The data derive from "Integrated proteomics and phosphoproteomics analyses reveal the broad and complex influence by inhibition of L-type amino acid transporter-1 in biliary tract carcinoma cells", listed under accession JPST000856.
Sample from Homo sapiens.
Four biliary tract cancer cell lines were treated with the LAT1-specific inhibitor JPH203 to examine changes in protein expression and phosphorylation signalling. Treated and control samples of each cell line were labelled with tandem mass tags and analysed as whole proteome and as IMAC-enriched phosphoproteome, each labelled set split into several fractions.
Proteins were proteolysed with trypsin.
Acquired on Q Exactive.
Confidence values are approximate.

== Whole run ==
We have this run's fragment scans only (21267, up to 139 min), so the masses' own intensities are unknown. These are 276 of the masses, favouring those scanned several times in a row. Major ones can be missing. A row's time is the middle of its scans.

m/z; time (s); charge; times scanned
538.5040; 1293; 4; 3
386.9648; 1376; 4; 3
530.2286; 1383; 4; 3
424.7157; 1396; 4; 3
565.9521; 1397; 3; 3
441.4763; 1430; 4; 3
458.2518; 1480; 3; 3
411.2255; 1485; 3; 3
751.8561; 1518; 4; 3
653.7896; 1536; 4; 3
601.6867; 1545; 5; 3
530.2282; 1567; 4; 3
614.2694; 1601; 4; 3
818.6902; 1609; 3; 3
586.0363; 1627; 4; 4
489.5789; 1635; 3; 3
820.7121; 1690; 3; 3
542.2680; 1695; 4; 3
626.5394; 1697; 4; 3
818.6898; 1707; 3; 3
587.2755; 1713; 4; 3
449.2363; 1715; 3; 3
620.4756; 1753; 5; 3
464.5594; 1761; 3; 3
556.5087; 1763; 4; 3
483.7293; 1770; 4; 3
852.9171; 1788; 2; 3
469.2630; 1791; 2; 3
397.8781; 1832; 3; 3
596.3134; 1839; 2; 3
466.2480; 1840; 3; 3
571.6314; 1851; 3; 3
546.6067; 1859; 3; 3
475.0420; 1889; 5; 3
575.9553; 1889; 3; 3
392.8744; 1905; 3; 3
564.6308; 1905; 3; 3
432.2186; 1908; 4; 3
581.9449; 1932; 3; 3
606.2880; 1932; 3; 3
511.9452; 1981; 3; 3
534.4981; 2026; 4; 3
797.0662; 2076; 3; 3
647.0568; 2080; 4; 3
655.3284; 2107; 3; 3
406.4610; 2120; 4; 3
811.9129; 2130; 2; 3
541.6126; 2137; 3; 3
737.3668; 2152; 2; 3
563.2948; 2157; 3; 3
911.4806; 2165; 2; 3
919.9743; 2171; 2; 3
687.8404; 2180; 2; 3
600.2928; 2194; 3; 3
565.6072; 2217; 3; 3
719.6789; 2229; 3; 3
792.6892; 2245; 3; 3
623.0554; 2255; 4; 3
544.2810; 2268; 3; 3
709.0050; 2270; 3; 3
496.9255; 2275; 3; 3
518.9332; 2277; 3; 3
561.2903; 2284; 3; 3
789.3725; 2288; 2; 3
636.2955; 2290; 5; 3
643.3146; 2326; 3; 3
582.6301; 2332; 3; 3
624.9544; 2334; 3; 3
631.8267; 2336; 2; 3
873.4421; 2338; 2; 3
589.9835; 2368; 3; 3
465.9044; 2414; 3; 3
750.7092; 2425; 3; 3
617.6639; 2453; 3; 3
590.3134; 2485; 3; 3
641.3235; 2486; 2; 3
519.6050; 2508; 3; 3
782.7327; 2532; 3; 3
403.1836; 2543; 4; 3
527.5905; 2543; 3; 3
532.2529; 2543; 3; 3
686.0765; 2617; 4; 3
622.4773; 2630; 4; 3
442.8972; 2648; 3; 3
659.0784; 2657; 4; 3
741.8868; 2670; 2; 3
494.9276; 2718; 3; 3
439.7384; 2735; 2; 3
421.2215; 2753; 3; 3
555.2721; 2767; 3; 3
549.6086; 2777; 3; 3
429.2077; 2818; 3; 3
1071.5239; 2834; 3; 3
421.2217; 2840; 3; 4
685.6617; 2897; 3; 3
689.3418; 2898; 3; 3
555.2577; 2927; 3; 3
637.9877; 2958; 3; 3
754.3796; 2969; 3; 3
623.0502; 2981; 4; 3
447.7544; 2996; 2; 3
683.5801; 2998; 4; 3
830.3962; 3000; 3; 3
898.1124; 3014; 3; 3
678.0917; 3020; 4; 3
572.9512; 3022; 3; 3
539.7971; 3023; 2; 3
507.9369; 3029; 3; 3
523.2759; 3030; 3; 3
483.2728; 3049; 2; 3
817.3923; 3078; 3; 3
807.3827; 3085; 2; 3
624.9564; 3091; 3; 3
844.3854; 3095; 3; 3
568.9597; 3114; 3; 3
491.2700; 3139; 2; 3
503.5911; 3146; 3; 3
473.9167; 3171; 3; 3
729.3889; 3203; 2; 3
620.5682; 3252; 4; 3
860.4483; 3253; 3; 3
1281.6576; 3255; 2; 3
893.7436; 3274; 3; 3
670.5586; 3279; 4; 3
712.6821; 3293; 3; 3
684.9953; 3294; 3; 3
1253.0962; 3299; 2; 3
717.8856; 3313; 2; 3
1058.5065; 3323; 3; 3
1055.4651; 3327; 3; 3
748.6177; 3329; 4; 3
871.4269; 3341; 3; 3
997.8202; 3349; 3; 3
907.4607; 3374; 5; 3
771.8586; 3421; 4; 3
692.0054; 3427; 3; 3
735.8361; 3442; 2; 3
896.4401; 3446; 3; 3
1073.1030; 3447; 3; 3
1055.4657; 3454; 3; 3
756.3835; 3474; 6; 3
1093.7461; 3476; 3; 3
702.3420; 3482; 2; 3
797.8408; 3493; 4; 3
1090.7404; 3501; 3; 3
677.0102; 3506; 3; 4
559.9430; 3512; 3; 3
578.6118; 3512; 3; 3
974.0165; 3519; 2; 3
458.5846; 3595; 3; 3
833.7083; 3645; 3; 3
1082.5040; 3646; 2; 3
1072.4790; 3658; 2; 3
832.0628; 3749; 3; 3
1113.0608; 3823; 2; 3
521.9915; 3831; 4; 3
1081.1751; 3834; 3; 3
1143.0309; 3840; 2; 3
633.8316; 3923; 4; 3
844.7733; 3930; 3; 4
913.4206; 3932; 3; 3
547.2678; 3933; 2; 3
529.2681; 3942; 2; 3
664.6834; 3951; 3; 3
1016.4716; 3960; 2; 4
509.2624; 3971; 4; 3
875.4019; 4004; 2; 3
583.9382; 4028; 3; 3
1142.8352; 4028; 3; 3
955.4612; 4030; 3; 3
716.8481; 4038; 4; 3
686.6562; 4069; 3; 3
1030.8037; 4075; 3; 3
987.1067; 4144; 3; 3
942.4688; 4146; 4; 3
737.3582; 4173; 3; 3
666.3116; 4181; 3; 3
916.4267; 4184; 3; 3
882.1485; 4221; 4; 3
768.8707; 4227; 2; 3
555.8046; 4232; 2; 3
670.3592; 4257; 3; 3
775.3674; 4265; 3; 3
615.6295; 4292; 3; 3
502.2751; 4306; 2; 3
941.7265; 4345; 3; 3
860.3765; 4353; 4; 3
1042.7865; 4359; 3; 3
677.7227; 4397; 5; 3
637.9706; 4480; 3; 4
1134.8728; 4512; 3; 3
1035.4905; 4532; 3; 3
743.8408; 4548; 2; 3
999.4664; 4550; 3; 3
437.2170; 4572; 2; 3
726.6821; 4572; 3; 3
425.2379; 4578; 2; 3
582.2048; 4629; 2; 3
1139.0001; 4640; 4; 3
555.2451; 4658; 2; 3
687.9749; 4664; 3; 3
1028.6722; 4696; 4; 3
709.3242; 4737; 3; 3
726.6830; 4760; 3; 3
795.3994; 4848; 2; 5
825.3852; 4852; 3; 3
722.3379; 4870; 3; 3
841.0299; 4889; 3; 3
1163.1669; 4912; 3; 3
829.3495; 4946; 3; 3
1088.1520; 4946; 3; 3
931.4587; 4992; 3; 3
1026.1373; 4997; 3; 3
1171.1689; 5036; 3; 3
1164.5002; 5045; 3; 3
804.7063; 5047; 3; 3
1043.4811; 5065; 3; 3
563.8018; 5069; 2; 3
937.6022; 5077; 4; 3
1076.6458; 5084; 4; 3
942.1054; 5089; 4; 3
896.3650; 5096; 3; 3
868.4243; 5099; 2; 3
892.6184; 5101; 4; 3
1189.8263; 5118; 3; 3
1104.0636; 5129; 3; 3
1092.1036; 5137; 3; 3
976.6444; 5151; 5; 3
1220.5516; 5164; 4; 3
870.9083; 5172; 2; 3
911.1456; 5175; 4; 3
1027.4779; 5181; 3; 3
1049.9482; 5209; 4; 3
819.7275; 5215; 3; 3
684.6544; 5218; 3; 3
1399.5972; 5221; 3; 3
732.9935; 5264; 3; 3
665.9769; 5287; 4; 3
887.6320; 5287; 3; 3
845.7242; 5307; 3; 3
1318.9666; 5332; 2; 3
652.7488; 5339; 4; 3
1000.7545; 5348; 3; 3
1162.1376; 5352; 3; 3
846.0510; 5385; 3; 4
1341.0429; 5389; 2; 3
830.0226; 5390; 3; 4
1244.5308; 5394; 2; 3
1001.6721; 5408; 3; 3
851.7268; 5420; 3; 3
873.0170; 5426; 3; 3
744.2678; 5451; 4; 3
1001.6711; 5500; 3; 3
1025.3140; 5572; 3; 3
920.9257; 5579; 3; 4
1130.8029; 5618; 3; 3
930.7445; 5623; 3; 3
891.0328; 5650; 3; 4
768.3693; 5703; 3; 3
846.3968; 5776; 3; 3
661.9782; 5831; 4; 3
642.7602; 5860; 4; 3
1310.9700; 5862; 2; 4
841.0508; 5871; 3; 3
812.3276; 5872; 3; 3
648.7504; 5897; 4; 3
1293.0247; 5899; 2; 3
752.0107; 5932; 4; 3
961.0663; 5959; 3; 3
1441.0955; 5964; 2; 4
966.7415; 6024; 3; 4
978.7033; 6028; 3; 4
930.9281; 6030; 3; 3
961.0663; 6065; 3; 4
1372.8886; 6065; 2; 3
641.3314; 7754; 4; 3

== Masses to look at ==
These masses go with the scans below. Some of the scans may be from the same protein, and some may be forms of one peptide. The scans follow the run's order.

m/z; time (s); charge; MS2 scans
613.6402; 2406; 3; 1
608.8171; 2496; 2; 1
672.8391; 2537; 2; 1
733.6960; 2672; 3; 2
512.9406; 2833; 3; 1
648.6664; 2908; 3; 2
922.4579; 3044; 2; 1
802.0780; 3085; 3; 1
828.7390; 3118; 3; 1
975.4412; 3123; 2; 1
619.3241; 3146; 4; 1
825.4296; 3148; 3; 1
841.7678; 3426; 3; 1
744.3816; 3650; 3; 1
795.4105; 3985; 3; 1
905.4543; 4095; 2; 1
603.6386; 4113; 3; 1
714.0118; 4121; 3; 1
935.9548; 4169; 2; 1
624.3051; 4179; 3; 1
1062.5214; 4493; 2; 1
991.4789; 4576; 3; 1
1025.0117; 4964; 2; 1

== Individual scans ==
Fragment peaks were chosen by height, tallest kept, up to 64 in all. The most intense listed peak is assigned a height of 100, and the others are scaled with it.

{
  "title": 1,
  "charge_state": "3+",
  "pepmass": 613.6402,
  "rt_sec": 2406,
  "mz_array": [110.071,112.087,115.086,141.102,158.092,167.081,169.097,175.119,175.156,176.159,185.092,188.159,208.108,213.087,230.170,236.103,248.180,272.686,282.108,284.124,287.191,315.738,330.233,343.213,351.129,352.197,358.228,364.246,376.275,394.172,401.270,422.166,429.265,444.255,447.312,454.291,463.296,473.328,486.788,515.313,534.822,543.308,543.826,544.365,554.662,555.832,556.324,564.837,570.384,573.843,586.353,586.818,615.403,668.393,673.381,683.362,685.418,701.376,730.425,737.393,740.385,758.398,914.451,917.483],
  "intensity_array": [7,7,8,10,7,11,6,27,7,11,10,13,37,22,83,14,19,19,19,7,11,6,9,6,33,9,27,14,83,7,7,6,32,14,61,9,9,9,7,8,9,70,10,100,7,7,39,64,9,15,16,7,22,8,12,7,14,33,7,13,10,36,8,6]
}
Ranked matches:
* (tmt)-GAANASGSS(ph)PDAPAK(tmt) (strong)
* (tmt)-GAANASGS(ph)SPDAPAK(tmt) (very weak)
Too few site-determining ions to place the modification firmly.
Annotation under the best match: y1 at 376.275, y2 at 447.312, y3 at 544.365, y3^2 at 272.686, y4 at 615.403, y5 at 730.425, b1 at 287.191, b2 at 358.228, b3 at 429.265, b4 at 543.308, b6 at 701.376, b7 at 758.398, b6-H2O at 683.362, b7-H2O at 740.385, b9-H3PO4 at 914.451, a2 at 330.233, a3 at 401.270, a4 at 515.313, a6 at 673.381, int. AP-CO at 141.102, int. AP at 169.097, int. PD-CO at 185.092, int. PD at 213.087, int. PDA at 284.124, intact tag at 230.170

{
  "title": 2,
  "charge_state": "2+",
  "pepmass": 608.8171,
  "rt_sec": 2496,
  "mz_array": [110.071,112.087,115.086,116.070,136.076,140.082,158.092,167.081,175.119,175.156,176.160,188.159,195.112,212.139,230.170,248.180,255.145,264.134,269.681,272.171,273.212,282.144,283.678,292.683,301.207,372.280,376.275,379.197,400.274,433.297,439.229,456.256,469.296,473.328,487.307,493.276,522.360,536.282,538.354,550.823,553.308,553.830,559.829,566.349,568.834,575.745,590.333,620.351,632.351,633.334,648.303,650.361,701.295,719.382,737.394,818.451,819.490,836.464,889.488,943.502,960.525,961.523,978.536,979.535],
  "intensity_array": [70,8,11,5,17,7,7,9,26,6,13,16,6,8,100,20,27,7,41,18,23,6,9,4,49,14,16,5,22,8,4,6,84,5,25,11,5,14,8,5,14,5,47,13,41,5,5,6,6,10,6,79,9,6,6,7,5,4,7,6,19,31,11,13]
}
Ranked matches:
* (tmt)-AVS(ph)PPPSPR (very strong)
Annotation: y1 at 175.119, y2 at 272.171, y4 at 456.256, y5 at 553.308, y6 at 650.361, b1 at 301.207, b2 at 400.274, y1-NH3 at 158.092, y2-NH3 at 255.145, y4-NH3 at 439.229, y5-NH3 at 536.282, y6-H2O at 632.351, y6-NH3 at 633.334, y7-H3PO4 at 719.382, y8-H3PO4 at 818.451, b3-H3PO4 at 469.296, b4-H3PO4 at 566.349, a1 at 273.212, a2 at 372.280, parent-H3PO4^2 at 559.829, int. PP at 195.112, int. PPS-H2O at 264.134, int. PPS at 282.144, int. PPPS at 379.197, imm. R-NH3 at 112.087, intact tag at 230.170

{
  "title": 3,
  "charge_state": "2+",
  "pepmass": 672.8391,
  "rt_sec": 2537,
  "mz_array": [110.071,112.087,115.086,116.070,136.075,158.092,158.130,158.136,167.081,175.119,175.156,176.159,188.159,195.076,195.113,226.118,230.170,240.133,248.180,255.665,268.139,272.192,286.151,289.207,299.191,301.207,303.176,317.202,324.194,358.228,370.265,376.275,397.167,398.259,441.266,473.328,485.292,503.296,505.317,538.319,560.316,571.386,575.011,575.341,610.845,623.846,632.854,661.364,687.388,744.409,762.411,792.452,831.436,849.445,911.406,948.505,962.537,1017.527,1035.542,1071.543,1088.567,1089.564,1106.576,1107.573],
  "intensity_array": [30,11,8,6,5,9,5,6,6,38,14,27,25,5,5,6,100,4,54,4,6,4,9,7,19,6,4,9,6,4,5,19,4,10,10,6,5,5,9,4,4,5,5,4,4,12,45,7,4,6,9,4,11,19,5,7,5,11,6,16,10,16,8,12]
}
Ranked matches:
* (tmt)-S(ph)VSTTGSLQR (very strong)
Annotation: y1 at 175.119, y2 at 303.176, y4 at 503.296, y5 at 560.316, y6 at 661.364, y7 at 762.411, y8 at 849.445, y9 at 948.505, b1 at 397.167, y1-NH3 at 158.092, y2-NH3 at 286.151, b2-H3PO4 at 398.259, b3-H3PO4 at 485.292, b5-H3PO4 at 687.388, b6-H3PO4 at 744.409, b7-H3PO4 at 831.436, b7-H2O at 911.406, parent-H3PO4^2 at 623.846, imm. R-NH3 at 112.087, intact tag at 230.170

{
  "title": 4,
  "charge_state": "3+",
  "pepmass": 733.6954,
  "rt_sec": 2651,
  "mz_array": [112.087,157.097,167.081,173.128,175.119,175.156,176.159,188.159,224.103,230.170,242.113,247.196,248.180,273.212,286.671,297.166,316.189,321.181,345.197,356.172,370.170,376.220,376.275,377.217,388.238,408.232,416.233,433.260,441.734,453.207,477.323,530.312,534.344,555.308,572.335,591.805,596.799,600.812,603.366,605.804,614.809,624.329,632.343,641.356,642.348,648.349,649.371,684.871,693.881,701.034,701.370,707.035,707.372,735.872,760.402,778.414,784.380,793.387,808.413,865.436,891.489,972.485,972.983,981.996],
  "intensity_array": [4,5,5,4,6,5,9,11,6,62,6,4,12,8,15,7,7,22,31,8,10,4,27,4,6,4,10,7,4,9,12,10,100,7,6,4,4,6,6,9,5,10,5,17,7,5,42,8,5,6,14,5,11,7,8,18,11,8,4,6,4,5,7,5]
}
Ranked matches:
* (tmt)-DARS(ph)PSGPSGSLENGTK(tmt) as its M+1 isotope (weak)
Annotation: y1 at 376.275, y2 at 477.323, y3 at 534.344, b1 at 345.197, b2 at 416.233, b3 at 572.335, b3^2 at 286.671, b4^2 at 370.170, y5-NH3 at 760.402, b3-NH3 at 555.308, b4-H3PO4 at 641.356, b4-H3PO4^2 at 321.181, b6-H2O^2 at 453.207, b7-H3PO4^2 at 441.734, b11-H3PO4^2 at 605.804, a2 at 388.238, int. PSG-H2O at 224.103, int. PSG at 242.113, imm. R-NH3 at 112.087, intact tag at 230.170

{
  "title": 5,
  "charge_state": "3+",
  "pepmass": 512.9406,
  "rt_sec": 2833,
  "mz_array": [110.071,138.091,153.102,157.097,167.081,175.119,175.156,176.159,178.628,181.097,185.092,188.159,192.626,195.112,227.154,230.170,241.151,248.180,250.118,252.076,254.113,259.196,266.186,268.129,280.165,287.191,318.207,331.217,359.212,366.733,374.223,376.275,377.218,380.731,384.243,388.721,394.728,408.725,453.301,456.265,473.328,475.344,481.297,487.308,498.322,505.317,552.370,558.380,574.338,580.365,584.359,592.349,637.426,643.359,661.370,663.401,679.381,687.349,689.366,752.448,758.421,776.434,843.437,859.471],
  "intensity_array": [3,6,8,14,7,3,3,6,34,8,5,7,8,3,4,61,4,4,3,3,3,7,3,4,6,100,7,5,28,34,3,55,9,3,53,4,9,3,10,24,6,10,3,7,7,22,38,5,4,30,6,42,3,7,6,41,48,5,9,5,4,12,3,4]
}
Ranked matches:
* (tmt)-GPPVT(ph)PSSEK(tmt) (very strong)
Annotation: y1 at 376.275, y2 at 505.317, y3 at 592.349, y4 at 679.381, y5 at 776.434, y5^2 at 388.721, b1 at 287.191, b2 at 384.243, b3 at 481.297, b4 at 580.365, y2-H2O at 487.308, y3-H2O at 574.338, y4-H2O at 661.370, y5-H2O at 758.421, y6-H3PO4 at 859.471, b5-H3PO4 at 663.401, a1 at 259.196, a3 at 453.301, a4 at 552.370, int. PS-CO at 157.097, int. PS-H2O at 167.081, int. PS at 185.092, int. PP at 195.112, intact tag at 230.170

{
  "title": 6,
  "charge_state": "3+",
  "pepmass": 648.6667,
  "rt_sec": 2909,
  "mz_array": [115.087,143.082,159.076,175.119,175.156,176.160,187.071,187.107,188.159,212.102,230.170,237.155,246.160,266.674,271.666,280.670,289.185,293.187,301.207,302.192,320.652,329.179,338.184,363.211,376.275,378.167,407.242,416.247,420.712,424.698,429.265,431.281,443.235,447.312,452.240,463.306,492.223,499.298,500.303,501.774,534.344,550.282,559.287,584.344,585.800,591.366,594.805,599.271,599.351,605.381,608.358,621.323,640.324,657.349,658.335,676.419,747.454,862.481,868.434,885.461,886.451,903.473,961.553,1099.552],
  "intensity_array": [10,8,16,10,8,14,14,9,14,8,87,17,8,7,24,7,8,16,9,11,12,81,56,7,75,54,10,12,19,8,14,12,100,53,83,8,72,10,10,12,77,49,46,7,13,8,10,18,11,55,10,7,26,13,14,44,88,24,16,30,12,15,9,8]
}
Ranked matches:
* (tmt)-SRS(ph)DIDVNAAASAK(tmt) as its M+1 isotope (moderate)
* (tmt)-S(ph)RSDIDVNAAASAK(tmt) as its M+1 isotope (very weak)
Too few site-determining ions to place the modification firmly.
Annotation under the best match: y1 at 376.275, y2 at 447.312, y3 at 534.344, y4 at 605.381, y5 at 676.419, y6 at 747.454, b2^2 at 237.155, b3^2 at 320.652, b4^2 at 378.167, b6^2 at 492.223, b3-H3PO4^2 at 271.666, b4-H3PO4 at 657.349, b4-H3PO4^2 at 329.179, b6-H3PO4 at 885.461, b6-H3PO4^2 at 443.235, int. AA-CO at 115.087, int. AA at 143.082, int. AS at 159.076, intact tag at 230.170

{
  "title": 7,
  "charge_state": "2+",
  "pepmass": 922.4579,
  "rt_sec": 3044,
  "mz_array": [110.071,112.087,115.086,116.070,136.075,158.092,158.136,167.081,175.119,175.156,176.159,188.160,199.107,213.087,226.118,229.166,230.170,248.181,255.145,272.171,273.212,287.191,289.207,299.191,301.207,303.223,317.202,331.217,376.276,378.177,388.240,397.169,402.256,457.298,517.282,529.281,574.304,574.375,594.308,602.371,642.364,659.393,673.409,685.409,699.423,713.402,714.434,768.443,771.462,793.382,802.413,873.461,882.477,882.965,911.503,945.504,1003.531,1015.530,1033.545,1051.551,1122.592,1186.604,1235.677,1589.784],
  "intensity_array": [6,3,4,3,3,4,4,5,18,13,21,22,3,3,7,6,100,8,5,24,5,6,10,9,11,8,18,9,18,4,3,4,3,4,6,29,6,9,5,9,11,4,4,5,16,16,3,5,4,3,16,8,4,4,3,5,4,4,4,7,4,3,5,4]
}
Ranked matches:
* (tmt)-SPDLAPTPAPQST(ph)PR (moderate)
* (tmt)-SPDLAPTPAPQS(ph)TPR (very weak)
Too few site-determining ions to place the modification firmly.
Annotation under the best match: y1 at 175.119, y2 at 272.171, b1 at 317.202, b3 at 529.281, b4 at 642.364, b5 at 713.402, b7 at 911.503, y1-NH3 at 158.092, y2-NH3 at 255.145, y10-H3PO4 at 1033.545, a1 at 289.207, a5 at 685.409, imm. R-NH3 at 112.087, intact tag at 230.170

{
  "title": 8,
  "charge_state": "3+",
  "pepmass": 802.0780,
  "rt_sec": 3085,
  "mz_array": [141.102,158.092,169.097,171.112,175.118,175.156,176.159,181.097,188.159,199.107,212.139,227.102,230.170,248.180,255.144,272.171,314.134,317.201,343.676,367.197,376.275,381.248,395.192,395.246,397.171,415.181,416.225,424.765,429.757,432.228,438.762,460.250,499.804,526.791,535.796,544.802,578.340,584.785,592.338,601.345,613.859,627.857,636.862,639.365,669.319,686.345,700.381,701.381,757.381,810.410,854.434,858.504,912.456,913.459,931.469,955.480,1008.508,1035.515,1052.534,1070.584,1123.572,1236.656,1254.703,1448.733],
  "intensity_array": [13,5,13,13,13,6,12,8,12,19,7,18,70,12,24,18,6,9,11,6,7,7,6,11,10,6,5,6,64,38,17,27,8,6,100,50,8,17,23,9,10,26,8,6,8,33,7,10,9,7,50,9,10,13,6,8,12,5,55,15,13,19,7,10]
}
Ranked matches:
* (tmt)-SDK(tmt)SPDLAPT(ph)PAPQ(deam)STPR (strong)
Annotation: y1 at 175.118, y2 at 272.171, y4 at 460.250, y6 at 686.345, y6^2 at 343.676, y7 at 757.381, y8 at 854.434, b1 at 317.201, b2 at 432.228, b3^2 at 395.246, b4^2 at 438.762, b6^2 at 544.802, b7^2 at 601.345, b8^2 at 636.862, y1-NH3 at 158.092, y2-NH3 at 255.144, y6-NH3 at 669.319, y17-H2O^2 at 1035.515, b4-H2O at 858.504, b4-H2O^2 at 429.757, b6-H2O at 1070.584, b6-H2O^2 at 535.796, b7-H2O^2 at 592.338, b8-H2O at 1254.703, b8-H2O^2 at 627.857, int. AP-CO at 141.102, int. AP at 169.097, int. TP-CO at 171.112, int. TP-H2O at 181.097, int. TP at 199.107, int. PQ(deam) at 227.102, int. PQ(deam)S at 314.134, int. PAPQ(deam) at 395.192, int. PQ(deam)ST at 415.181, intact tag at 230.170

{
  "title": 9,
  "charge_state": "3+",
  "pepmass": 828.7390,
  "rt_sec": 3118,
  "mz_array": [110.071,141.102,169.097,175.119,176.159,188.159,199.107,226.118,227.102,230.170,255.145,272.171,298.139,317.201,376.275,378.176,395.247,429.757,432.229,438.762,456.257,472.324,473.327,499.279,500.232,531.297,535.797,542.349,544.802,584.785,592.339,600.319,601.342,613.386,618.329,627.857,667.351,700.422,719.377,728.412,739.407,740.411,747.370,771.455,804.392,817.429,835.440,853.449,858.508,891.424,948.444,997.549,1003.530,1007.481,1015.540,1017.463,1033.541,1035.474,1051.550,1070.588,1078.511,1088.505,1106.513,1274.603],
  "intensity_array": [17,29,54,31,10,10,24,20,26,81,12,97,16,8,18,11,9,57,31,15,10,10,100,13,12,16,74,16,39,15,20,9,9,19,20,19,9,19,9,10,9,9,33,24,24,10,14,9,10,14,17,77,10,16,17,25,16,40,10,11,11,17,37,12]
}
Ranked matches:
* (tmt)-SDK(tmt)S(ph)PDLAPTPAPQST(ph)PR as its M+1 isotope (moderate)
* (tmt)-SDK(tmt)S(ph)PDLAPT(ph)PAPQSTPR as its M+1 isotope (very weak)
* (tmt)-SDK(tmt)S(ph)PDLAPTPAPQS(ph)TPR as its M+1 isotope (very weak)
Too few site-determining ions to place the modification firmly.
Annotation under the best match: y1 at 175.119, y2 at 272.171, b1 at 317.201, b2 at 432.229, b3^2 at 395.247, b6^2 at 584.785, b16^2 at 1106.513, y2-NH3 at 255.145, y6-H3PO4 at 667.351, y8-H3PO4 at 835.440, y10-H3PO4 at 1033.541, b4-H3PO4 at 858.508, b4-H3PO4^2 at 429.757, b6-H3PO4 at 1070.588, b6-H3PO4^2 at 535.797, b7-H3PO4^2 at 592.339, b8-H3PO4^2 at 627.857, intact tag at 230.170

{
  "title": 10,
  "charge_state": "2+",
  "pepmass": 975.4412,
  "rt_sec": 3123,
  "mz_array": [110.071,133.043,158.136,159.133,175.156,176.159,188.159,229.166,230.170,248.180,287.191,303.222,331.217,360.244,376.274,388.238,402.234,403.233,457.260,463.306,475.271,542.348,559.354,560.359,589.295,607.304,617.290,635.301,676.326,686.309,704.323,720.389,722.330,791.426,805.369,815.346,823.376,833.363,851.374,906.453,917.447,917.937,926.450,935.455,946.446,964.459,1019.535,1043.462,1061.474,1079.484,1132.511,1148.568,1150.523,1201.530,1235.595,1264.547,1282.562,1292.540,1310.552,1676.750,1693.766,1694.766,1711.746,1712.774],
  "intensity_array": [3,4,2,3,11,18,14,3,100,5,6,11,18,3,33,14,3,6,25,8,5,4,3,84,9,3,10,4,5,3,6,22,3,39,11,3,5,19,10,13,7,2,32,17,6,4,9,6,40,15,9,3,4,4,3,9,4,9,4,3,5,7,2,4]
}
Ranked matches:
* (tmt)-TGSC(cam)S(ph)ELDAC(cam)PSK(tmt) (very strong)
Annotation: y1 at 376.274, y2 at 463.306, y3 at 560.359, y4 at 720.389, y5 at 791.426, y6 at 906.453, y7 at 1019.535, y8 at 1148.568, b1 at 331.217, b2 at 388.238, b3 at 475.271, b4 at 635.301, y3-H2O at 542.348, b3-H2O at 457.260, b4-H2O at 617.290, b5-H3PO4 at 704.323, b6-H3PO4 at 833.363, b7-H3PO4 at 946.446, b8-H3PO4 at 1061.474, b9-H3PO4 at 1132.511, b10-H3PO4 at 1292.540, a1 at 303.222, a2 at 360.244, a4 at 607.304, parent-H3PO4^2 at 926.450, imm. C(cam) at 133.043, intact tag at 230.170

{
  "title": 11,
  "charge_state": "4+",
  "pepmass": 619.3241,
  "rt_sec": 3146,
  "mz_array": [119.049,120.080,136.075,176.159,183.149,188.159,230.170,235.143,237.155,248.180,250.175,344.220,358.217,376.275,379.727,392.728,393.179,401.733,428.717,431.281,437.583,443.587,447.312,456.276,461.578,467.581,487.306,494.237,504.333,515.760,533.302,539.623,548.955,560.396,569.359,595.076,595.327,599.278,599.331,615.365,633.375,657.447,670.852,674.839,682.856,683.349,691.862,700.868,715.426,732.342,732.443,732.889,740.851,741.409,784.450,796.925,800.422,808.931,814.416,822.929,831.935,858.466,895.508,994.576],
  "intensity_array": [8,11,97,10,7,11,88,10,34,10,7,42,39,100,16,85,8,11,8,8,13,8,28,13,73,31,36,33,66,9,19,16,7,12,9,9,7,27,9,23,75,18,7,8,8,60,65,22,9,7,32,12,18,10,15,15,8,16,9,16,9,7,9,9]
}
Ranked matches:
* (tmt)-SRIES(ph)PERTDVYVEQK(tmt) (very strong)
Annotation: y1 at 376.275, y2 at 504.333, y3 at 633.375, y4 at 732.443, y5 at 895.508, y6 at 994.576, y11^2 at 796.925, b2^2 at 237.155, b4 at 715.426, b4^2 at 358.217, b10^2 at 740.851, b10^3 at 494.237, y2-NH3 at 487.306, y3-H2O at 615.365, b2-NH3 at 456.276, b3-NH3 at 569.359, b5-H3PO4 at 784.450, b5-H3PO4^2 at 392.728, b10-H3PO4^2 at 691.862, b10-NH3^2 at 732.342, b12-H3PO4^2 at 822.929, int. PERTD at 599.278, imm. Y at 136.075, intact tag at 230.170

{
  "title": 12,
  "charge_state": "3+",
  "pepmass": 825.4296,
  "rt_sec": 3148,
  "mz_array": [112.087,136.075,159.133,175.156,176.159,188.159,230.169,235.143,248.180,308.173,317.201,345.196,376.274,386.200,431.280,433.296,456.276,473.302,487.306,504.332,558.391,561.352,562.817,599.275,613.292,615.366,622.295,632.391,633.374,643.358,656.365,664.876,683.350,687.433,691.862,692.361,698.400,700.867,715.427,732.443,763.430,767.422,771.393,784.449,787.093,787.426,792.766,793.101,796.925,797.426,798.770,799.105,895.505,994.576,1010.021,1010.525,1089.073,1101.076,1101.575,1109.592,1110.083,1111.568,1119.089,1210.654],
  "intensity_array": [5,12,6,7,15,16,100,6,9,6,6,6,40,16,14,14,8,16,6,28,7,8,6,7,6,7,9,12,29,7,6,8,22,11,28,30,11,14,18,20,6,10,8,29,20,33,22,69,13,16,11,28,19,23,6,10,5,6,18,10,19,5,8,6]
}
Same neutral mass as scan 11, at another charge and at about the same time. Recurring here: scan 11's b4, y1, y2, y3, y4, y5, y6 and y11^2.
Ranked matches:
* (tmt)-SRIES(ph)PERTDVYVEQK(tmt) (very strong)
Annotation: y1 at 376.274, y2 at 504.332, y3 at 633.374, y4 at 732.443, y5 at 895.505, y6 at 994.576, y7 at 1109.592, y8 at 1210.654, y11^2 at 796.925, b1 at 317.201, b2 at 473.302, b4 at 715.427, y2-NH3 at 487.306, y3-H2O at 615.366, b2-NH3 at 456.276, b4-NH3 at 698.400, b5-H3PO4 at 784.449, b10-H3PO4^2 at 691.862, a3 at 558.391, a4 at 687.433, parent-H3PO4^3 at 792.766, int. PERTD at 599.275, imm. R-NH3 at 112.087, imm. Y at 136.075, intact tag at 230.169, b10-H3PO4^2+i at 692.361, y11^2+i at 797.426

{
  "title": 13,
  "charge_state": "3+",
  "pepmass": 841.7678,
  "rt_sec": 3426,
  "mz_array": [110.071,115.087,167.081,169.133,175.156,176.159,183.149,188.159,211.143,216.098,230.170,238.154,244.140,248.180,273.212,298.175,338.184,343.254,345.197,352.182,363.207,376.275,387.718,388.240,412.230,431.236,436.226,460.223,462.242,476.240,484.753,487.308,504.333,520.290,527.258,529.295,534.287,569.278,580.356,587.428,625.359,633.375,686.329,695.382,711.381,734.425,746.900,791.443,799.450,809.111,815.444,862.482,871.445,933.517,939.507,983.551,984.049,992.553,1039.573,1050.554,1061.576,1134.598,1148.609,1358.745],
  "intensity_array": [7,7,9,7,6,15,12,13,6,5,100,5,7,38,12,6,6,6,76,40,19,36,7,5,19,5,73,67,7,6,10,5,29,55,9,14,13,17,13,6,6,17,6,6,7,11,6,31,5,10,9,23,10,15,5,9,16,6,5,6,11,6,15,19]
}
Ranked matches: no confident match

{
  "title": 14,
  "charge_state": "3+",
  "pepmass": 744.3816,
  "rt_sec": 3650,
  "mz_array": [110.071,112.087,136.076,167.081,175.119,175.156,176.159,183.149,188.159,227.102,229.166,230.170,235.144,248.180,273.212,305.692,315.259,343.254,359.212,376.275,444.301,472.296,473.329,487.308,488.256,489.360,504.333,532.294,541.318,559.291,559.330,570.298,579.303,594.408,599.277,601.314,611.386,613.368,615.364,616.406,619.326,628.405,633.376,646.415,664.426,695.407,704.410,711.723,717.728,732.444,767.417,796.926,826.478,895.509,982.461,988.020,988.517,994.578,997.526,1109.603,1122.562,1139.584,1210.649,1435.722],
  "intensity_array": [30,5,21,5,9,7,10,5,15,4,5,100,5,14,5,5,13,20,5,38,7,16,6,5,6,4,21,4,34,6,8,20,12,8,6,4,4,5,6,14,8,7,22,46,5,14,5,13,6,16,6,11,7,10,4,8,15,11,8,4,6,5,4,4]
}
Compared with scan 12, the neutral mass is about 243.14 Da lighter. The peaks in common include scan 12's y2, y3, y4, y5, y6, y7, y8 and y11^2.
Ranked matches:
* (tmt)-IES(ph)PERTDVYVEQK(tmt) (very strong)
Annotation: y1 at 376.275, y2 at 504.333, y3 at 633.376, y4 at 732.444, y5 at 895.509, y6 at 994.578, y7 at 1109.603, y8 at 1210.649, y11^2 at 796.926, b1 at 343.254, b2 at 472.296, y2-NH3 at 487.308, y3-H2O at 615.364, b3-H3PO4 at 541.318, b5-H3PO4 at 767.417, b8-H3PO4 at 1139.584, b8-H3PO4^2 at 570.298, a1 at 315.259, a2 at 444.301, parent-H3PO4^3 at 711.723, int. PERTD at 599.277, imm. R-NH3 at 112.087, imm. Y at 136.076, intact tag at 230.170

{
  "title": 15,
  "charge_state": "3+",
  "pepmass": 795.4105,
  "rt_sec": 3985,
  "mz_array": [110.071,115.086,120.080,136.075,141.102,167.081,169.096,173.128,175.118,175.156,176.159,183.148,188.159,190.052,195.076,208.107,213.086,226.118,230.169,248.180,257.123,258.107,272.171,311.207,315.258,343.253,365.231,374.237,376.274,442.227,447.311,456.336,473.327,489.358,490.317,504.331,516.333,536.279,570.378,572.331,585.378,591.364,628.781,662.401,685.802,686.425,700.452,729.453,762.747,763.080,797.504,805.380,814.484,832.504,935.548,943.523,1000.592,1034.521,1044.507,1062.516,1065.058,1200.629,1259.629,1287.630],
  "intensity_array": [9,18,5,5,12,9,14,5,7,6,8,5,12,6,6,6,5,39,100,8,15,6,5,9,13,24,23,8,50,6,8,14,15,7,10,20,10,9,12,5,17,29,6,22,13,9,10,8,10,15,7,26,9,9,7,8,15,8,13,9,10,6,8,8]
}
Ranked matches:
* (tmt)-LLETQEQEIEDGRAS(ph)K(tmt) (very strong)
Annotation: y1 at 376.274, b1 at 343.253, b2 at 456.336, b3 at 585.378, b4 at 686.425, b5 at 814.484, b6 at 943.523, b8 at 1200.629, y3-H3PO4 at 516.333, y5-H3PO4 at 729.453, y5-H3PO4^2 at 365.231, a1 at 315.258, parent-H3PO4^3 at 762.747, intact tag at 230.169, parent-H3PO4^3+i at 763.080

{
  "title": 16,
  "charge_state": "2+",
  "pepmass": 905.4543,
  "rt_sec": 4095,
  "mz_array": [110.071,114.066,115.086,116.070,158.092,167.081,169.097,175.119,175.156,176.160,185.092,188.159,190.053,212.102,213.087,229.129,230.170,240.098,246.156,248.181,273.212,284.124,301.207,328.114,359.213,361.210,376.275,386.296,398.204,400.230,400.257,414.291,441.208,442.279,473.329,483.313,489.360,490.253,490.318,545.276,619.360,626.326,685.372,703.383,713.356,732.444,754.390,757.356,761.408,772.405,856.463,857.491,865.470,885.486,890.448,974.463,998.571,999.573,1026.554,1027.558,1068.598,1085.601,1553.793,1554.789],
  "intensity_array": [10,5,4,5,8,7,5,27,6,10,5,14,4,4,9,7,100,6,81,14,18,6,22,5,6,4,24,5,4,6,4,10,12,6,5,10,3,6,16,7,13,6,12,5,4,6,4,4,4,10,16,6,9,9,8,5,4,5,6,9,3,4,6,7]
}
Ranked matches:
* (tmt)-ALS(ph)SDSILSPAPDAR as its M+1 isotope (moderate)
* (tmt)-ALSS(ph)DSILSPAPDAR as its M+1 isotope (very weak)
* (tmt)-ALSSDS(ph)ILSPAPDAR as its M+1 isotope (very weak)
Too few site-determining ions to place the modification firmly.
Annotation under the best match: y1 at 175.119, y2 at 246.156, y6 at 626.326, y7 at 713.356, y10 at 1026.554, b1 at 301.207, b2 at 414.291, y1-NH3 at 158.092, y2-NH3 at 229.129, y4-NH3 at 441.208, b3-H3PO4 at 483.313, b5-H3PO4 at 685.372, b6-H3PO4 at 772.405, b7-H3PO4 at 885.486, b8-H3PO4 at 998.571, b9-H3PO4 at 1085.601, a1 at 273.212, a2 at 386.296, int. APD at 284.124, intact tag at 230.170, b8-H3PO4+i at 999.573, y10+i at 1027.558

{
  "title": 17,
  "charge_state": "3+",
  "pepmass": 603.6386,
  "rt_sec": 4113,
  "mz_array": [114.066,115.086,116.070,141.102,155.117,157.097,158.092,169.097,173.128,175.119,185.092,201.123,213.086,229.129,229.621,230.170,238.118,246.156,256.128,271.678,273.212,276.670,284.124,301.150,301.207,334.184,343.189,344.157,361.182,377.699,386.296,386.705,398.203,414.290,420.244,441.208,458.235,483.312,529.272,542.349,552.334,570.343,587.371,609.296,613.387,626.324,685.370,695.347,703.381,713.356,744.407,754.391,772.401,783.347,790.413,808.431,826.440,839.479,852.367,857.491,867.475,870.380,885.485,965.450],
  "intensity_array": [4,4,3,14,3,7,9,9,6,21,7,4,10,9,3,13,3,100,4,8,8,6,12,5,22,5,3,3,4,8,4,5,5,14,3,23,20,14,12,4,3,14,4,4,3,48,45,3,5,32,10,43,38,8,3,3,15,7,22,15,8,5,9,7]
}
Ranked matches:
* (tmt)-ALS(ph)SDSILSPAPDAR (moderate)
* (tmt)-ALSS(ph)DSILSPAPDAR (very weak)
Too few site-determining ions to place the modification firmly.
Annotation under the best match: y1 at 175.119, y2 at 246.156, y3 at 361.182, y4 at 458.235, y4^2 at 229.621, y5 at 529.272, y6 at 626.324, y7 at 713.356, y8 at 826.440, b1 at 301.207, b2 at 414.290, b5 at 783.347, b6 at 870.380, y1-NH3 at 158.092, y2-NH3 at 229.129, y3-NH3 at 344.157, y4-NH3 at 441.208, y6-NH3 at 609.296, y7-H2O at 695.347, y8-H2O at 808.431, b3-H3PO4 at 483.312, b4-H3PO4 at 570.343, b5-H3PO4 at 685.370, b6-H3PO4 at 772.401, b6-H2O at 852.367, b7-H3PO4 at 885.485, b7-H2O at 965.450, a1 at 273.212, a2 at 386.296, int. PA-CO at 141.102, int. SP-CO at 157.097, int. PA at 169.097, int. SI-CO at 173.128, int. SP at 185.092, int. SI at 201.123, int. PD at 213.086, int. SPA-H2O at 238.118, int. SPA at 256.128, int. APD at 284.124, intact tag at 230.170

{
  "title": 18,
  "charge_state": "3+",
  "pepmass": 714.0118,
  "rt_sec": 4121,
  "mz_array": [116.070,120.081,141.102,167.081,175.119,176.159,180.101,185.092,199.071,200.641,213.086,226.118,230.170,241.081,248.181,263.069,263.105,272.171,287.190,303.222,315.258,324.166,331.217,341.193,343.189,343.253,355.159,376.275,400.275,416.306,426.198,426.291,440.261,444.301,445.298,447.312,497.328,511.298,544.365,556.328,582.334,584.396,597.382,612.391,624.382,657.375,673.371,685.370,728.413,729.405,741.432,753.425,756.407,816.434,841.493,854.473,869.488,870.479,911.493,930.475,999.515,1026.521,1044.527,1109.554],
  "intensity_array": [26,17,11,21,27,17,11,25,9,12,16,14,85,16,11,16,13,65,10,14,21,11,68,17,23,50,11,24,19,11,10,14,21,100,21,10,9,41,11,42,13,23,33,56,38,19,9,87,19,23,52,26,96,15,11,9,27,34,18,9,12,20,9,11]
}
Ranked matches:
* (tmt)-TPQEAIM(ox)DGTEIAVS(ph)PR (very strong)
Annotation: y1 at 175.119, y2 at 272.171, b1 at 331.217, b3 at 556.328, b4 at 685.370, b5 at 756.407, b6 at 869.488, y3-H3PO4 at 341.193, y4-H3PO4 at 440.261, y5-H3PO4 at 511.298, y6-H3PO4 at 624.382, y7-H3PO4 at 753.425, y8-H3PO4 at 854.473, y9-H3PO4 at 911.493, y10-H3PO4 at 1026.521, a1 at 303.222, a2 at 400.275, a4 at 657.375, a5 at 728.413, a6 at 841.493, int. PQ at 226.118, int. M(ox)D at 263.069, int. PQE at 355.159, int. PQEA at 426.198, intact tag at 230.170

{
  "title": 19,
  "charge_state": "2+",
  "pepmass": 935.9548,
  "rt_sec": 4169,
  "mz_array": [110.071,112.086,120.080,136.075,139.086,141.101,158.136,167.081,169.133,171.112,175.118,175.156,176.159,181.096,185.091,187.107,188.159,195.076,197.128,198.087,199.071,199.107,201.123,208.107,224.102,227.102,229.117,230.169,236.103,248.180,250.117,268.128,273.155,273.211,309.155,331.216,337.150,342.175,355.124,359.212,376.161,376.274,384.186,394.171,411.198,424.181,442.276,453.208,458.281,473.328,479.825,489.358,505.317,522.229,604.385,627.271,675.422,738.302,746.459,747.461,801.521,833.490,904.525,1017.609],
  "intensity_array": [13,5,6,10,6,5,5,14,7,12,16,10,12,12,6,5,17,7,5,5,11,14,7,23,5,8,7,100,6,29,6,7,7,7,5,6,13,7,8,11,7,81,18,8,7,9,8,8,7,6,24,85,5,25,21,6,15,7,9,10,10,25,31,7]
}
Ranked matches:
* (ac)-SSSS(ph)PTGQIASAADIK(tmt) (weak)
* (ac)-SS(ph)SSPTGQIASAADIK(tmt) (very weak)
* (ac)-S(ph)SSSPTGQIASAADIK(tmt) (very weak)
* (ac)-SSSSPT(ph)GQIASAADIK(tmt) (very weak)
Too few site-determining ions to place the modification firmly.
Annotation under the best match: y1 at 376.274, y2 at 489.358, y3 at 604.385, y4 at 675.422, y5 at 746.459, y6 at 833.490, y7 at 904.525, y8 at 1017.609, b2-H2O at 199.071, int. PTGQ at 384.186, intact tag at 230.169

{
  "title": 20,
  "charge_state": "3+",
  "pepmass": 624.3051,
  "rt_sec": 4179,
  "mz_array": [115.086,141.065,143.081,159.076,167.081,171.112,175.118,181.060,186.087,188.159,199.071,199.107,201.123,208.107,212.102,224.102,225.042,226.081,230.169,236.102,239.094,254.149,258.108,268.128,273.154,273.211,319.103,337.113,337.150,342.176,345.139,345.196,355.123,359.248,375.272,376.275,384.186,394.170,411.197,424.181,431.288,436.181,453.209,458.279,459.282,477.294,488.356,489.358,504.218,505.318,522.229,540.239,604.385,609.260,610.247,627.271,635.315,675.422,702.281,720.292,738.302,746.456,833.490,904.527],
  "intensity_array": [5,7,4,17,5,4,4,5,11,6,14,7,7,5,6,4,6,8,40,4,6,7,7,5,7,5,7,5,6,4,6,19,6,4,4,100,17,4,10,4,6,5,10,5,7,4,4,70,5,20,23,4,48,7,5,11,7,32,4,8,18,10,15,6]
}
Ranked matches:
* (ac)-SSSS(ph)PTGQIASAADIK(tmt) (weak)
* (ac)-SS(ph)SSPTGQIASAADIK(tmt) (very weak)
* (ac)-SSSSPT(ph)GQIASAADIK(tmt) (very weak)
* (ac)-S(ph)SSSPTGQIASAADIK(tmt) (very weak)
Too few site-determining ions to place the modification firmly.
Annotation under the best match: y1 at 376.275, y2 at 489.358, y3 at 604.385, y4 at 675.422, y5 at 746.456, y6 at 833.490, y7 at 904.527, y1-NH3 at 359.248, b2-H2O at 199.071, int. AA-CO at 115.086, int. TG-H2O at 141.065, int. AA at 143.081, int. TG at 159.076, int. PT-CO at 171.112, int. GQ at 186.087, int. PT at 199.107, int. AAD at 258.108, int. SAAD at 345.139, int. PTGQ at 384.186, intact tag at 230.169

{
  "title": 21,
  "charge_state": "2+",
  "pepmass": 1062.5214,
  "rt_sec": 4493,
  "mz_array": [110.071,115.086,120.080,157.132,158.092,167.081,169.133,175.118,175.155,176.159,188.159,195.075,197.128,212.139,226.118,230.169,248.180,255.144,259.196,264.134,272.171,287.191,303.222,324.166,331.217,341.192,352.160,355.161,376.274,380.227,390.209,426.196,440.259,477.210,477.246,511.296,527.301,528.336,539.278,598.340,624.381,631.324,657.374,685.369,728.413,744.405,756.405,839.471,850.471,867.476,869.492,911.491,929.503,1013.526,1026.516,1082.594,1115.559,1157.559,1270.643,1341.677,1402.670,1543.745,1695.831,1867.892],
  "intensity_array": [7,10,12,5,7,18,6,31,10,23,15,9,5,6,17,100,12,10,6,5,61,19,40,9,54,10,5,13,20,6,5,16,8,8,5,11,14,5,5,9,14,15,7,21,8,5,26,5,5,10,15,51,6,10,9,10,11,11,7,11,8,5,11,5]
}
Against scan 18, the neutral mass is about 15.99 Da lighter. Recurring here: that scan's b1, b4, b5, b6, y1 and y2.
Ranked matches:
* (tmt)-TPQEAIMDGTEIAVS(ph)PR (very strong)
Annotation: y1 at 175.118, y2 at 272.171, b1 at 331.217, b4 at 685.369, b5 at 756.405, b6 at 869.492, b8 at 1115.559, b11 at 1402.670, y1-NH3 at 158.092, y2-NH3 at 255.144, y3-H3PO4 at 341.192, y4-H3PO4 at 440.259, y5-H3PO4 at 511.296, y6-H3PO4 at 624.381, y9-H3PO4 at 911.491, y10-H3PO4 at 1026.516, y11-H3PO4 at 1157.559, y12-H3PO4 at 1270.643, y13-H3PO4 at 1341.677, y16-H3PO4 at 1695.831, a1 at 303.222, a3 at 528.336, a4 at 657.374, a5 at 728.413, parent-H3PO4^2 at 1013.526, int. PQ at 226.118, int. PQE at 355.161, int. PQEA at 426.196, int. PQEAI at 539.278, intact tag at 230.169

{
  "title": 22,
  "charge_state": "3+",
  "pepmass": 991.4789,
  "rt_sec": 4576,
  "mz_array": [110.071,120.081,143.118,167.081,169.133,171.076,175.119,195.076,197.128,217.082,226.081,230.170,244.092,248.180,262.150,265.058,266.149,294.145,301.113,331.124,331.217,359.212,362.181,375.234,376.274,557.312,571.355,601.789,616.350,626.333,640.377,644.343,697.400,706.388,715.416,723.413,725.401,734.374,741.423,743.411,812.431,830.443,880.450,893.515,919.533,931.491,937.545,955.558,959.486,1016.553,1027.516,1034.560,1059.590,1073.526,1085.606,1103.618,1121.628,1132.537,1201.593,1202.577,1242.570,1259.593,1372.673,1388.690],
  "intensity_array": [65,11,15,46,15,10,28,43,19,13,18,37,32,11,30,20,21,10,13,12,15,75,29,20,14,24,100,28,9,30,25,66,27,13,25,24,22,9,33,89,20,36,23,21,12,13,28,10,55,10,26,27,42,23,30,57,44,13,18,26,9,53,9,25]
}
Ranked matches:
* (tmt)-EPTSVSENEGIST(ph)IPSPVTS(ph)PVLSR (weak)
* (tmt)-EPTSVSENEGIS(ph)TIPSPVTS(ph)PVLSR (very weak)
* (tmt)-EPTSVSENEGISTIPS(ph)PVTS(ph)PVLSR (very weak)
Too few site-determining ions to place the modification firmly.
Annotation under the best match: y1 at 175.119, y2 at 262.150, y3 at 375.234, y5 at 571.355, b1 at 359.212, b3 at 557.312, b4 at 644.343, b5 at 743.411, b6 at 830.443, b7 at 959.486, b8 at 1073.526, b9 at 1202.577, b10 at 1259.593, b11 at 1372.673, y6-H3PO4 at 640.377, y7-H3PO4 at 741.423, y9-H3PO4 at 937.545, y11-H3PO4 at 1121.628, y11-H2O at 1201.593, y11-NH3^2 at 601.789, b4-H2O at 626.333, b5-H2O at 725.401, b6-H2O at 812.431, b10-NH3 at 1242.570, a1 at 331.217, a4 at 616.350, a5 at 715.416, a7 at 931.491, int. PV-CO at 169.133, int. PV at 197.128, int. SE at 217.082, int. EN-H2O at 226.081, int. EN at 244.092, int. S(ph)P at 265.058, int. NEG at 301.113, int. SEN at 331.124, intact tag at 230.170

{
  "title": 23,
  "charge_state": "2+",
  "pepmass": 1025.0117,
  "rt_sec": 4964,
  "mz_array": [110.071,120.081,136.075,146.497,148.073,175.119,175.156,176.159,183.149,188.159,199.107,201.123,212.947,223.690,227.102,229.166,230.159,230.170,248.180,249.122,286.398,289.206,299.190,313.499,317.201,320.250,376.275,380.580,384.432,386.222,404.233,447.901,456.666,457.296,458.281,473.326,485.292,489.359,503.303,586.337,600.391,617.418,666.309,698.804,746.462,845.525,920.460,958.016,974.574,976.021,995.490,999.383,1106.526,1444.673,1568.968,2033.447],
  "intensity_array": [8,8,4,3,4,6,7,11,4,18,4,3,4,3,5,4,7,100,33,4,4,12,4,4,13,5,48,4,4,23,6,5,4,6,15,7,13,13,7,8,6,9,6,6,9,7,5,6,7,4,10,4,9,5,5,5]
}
Ranked matches:
* (tmt)-SSVT(ph)FEDEVEQIK(tmt) (strong)
Annotation: y1 at 376.275, y2 at 489.359, y3 at 617.418, y4 at 746.462, y5 at 845.525, y6 at 974.574, b1 at 317.201, b2 at 404.233, b3 at 503.303, y3-NH3 at 600.391, b2-H2O at 386.222, b3-H2O at 485.292, b4-H3PO4 at 586.337, b4-H2O at 666.309, b8-H3PO4 at 1106.526, a1 at 289.206, parent-H3PO4^2 at 976.021, imm. F at 120.081, intact tag at 230.170

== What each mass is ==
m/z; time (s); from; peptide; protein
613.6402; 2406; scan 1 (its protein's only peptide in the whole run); (tmt)-GAANASGSS(ph)PDAPAK(tmt) (site uncertain); TRIO (rests on one peptide)
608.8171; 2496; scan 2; (tmt)-AVS(ph)PPPSPR; TNRC18
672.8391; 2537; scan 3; (tmt)-S(ph)VSTTGSLQR; CLASP1
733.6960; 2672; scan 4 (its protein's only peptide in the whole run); (tmt)-DARS(ph)PSGPSGSLENGTK(tmt) as its M+1 isotope (uncertain); TRIM29, if the peptide is right (rests on one peptide)
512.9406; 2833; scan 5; (tmt)-GPPVT(ph)PSSEK(tmt); CLASP1
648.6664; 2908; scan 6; (tmt)-SRS(ph)DIDVNAAASAK(tmt) as its M+1 isotope (uncertain); CLASP1, if the peptide is right
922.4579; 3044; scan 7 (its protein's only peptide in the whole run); (tmt)-SPDLAPTPAPQST(ph)PR (site uncertain); EIF2A (rests on one peptide)
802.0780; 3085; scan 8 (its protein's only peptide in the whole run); (tmt)-SDK(tmt)SPDLAPT(ph)PAPQ(deam)STPR; EIF2A (rests on one peptide)
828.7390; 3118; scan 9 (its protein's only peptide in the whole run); (tmt)-SDK(tmt)S(ph)PDLAPTPAPQST(ph)PR as its M+1 isotope (site uncertain); EIF2A (rests on one peptide)
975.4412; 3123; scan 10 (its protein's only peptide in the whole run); (tmt)-TGSC(cam)S(ph)ELDAC(cam)PSK(tmt); KIF13A (rests on one peptide)
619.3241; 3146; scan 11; (tmt)-SRIES(ph)PERTDVYVEQK(tmt); ZBTB34
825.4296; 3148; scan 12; (tmt)-SRIES(ph)PERTDVYVEQK(tmt); ZBTB34
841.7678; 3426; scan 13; unknown; -
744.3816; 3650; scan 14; (tmt)-IES(ph)PERTDVYVEQK(tmt); ZBTB34
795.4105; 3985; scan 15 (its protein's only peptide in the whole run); (tmt)-LLETQEQEIEDGRAS(ph)K(tmt); KIF15 (rests on one peptide)
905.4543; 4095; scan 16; (tmt)-ALS(ph)SDSILSPAPDAR as its M+1 isotope (site uncertain); MISP
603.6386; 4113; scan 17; (tmt)-ALS(ph)SDSILSPAPDAR (site uncertain); MISP
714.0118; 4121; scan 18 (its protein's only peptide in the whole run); (tmt)-TPQEAIM(ox)DGTEIAVS(ph)PR; RING1 (rests on one peptide)
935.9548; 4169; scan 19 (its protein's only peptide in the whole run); (ac)-SSSS(ph)PTGQIASAADIK(tmt) (site uncertain); SIX4 (rests on one peptide)
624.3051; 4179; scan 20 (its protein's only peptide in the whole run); (ac)-SSSS(ph)PTGQIASAADIK(tmt) (site uncertain); SIX4 (rests on one peptide)
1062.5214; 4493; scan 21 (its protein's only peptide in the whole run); (tmt)-TPQEAIMDGTEIAVS(ph)PR; RING1 (rests on one peptide)
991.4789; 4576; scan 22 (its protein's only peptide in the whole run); (tmt)-EPTSVSENEGIST(ph)IPSPVTS(ph)PVLSR (site uncertain); DDHD1 (rests on one peptide)
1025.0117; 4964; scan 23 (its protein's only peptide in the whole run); (tmt)-SSVT(ph)FEDEVEQIK(tmt); GPR161 (rests on one peptide)

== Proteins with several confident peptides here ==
- Scans 3 and 5: 2 peptides of CLIP-associating protein 1 (CLASP1, Q7Z460). These scans cover residues 588-597 and 707-716 of its 1538 residues. Scan 6 may belong here too.
- Scans 7, 8 and 9: 2 peptides of Eukaryotic translation initiation factor 2A (EIF2A, Q9BY44). These scans cover residues 503-520 of its 585 residues.
- Scans 11, 12 and 14: 2 peptides of Zinc finger and BTB domain-containing protein 34 (ZBTB34, Q8NCN2). These scans cover residues 459-474 of its 500 residues.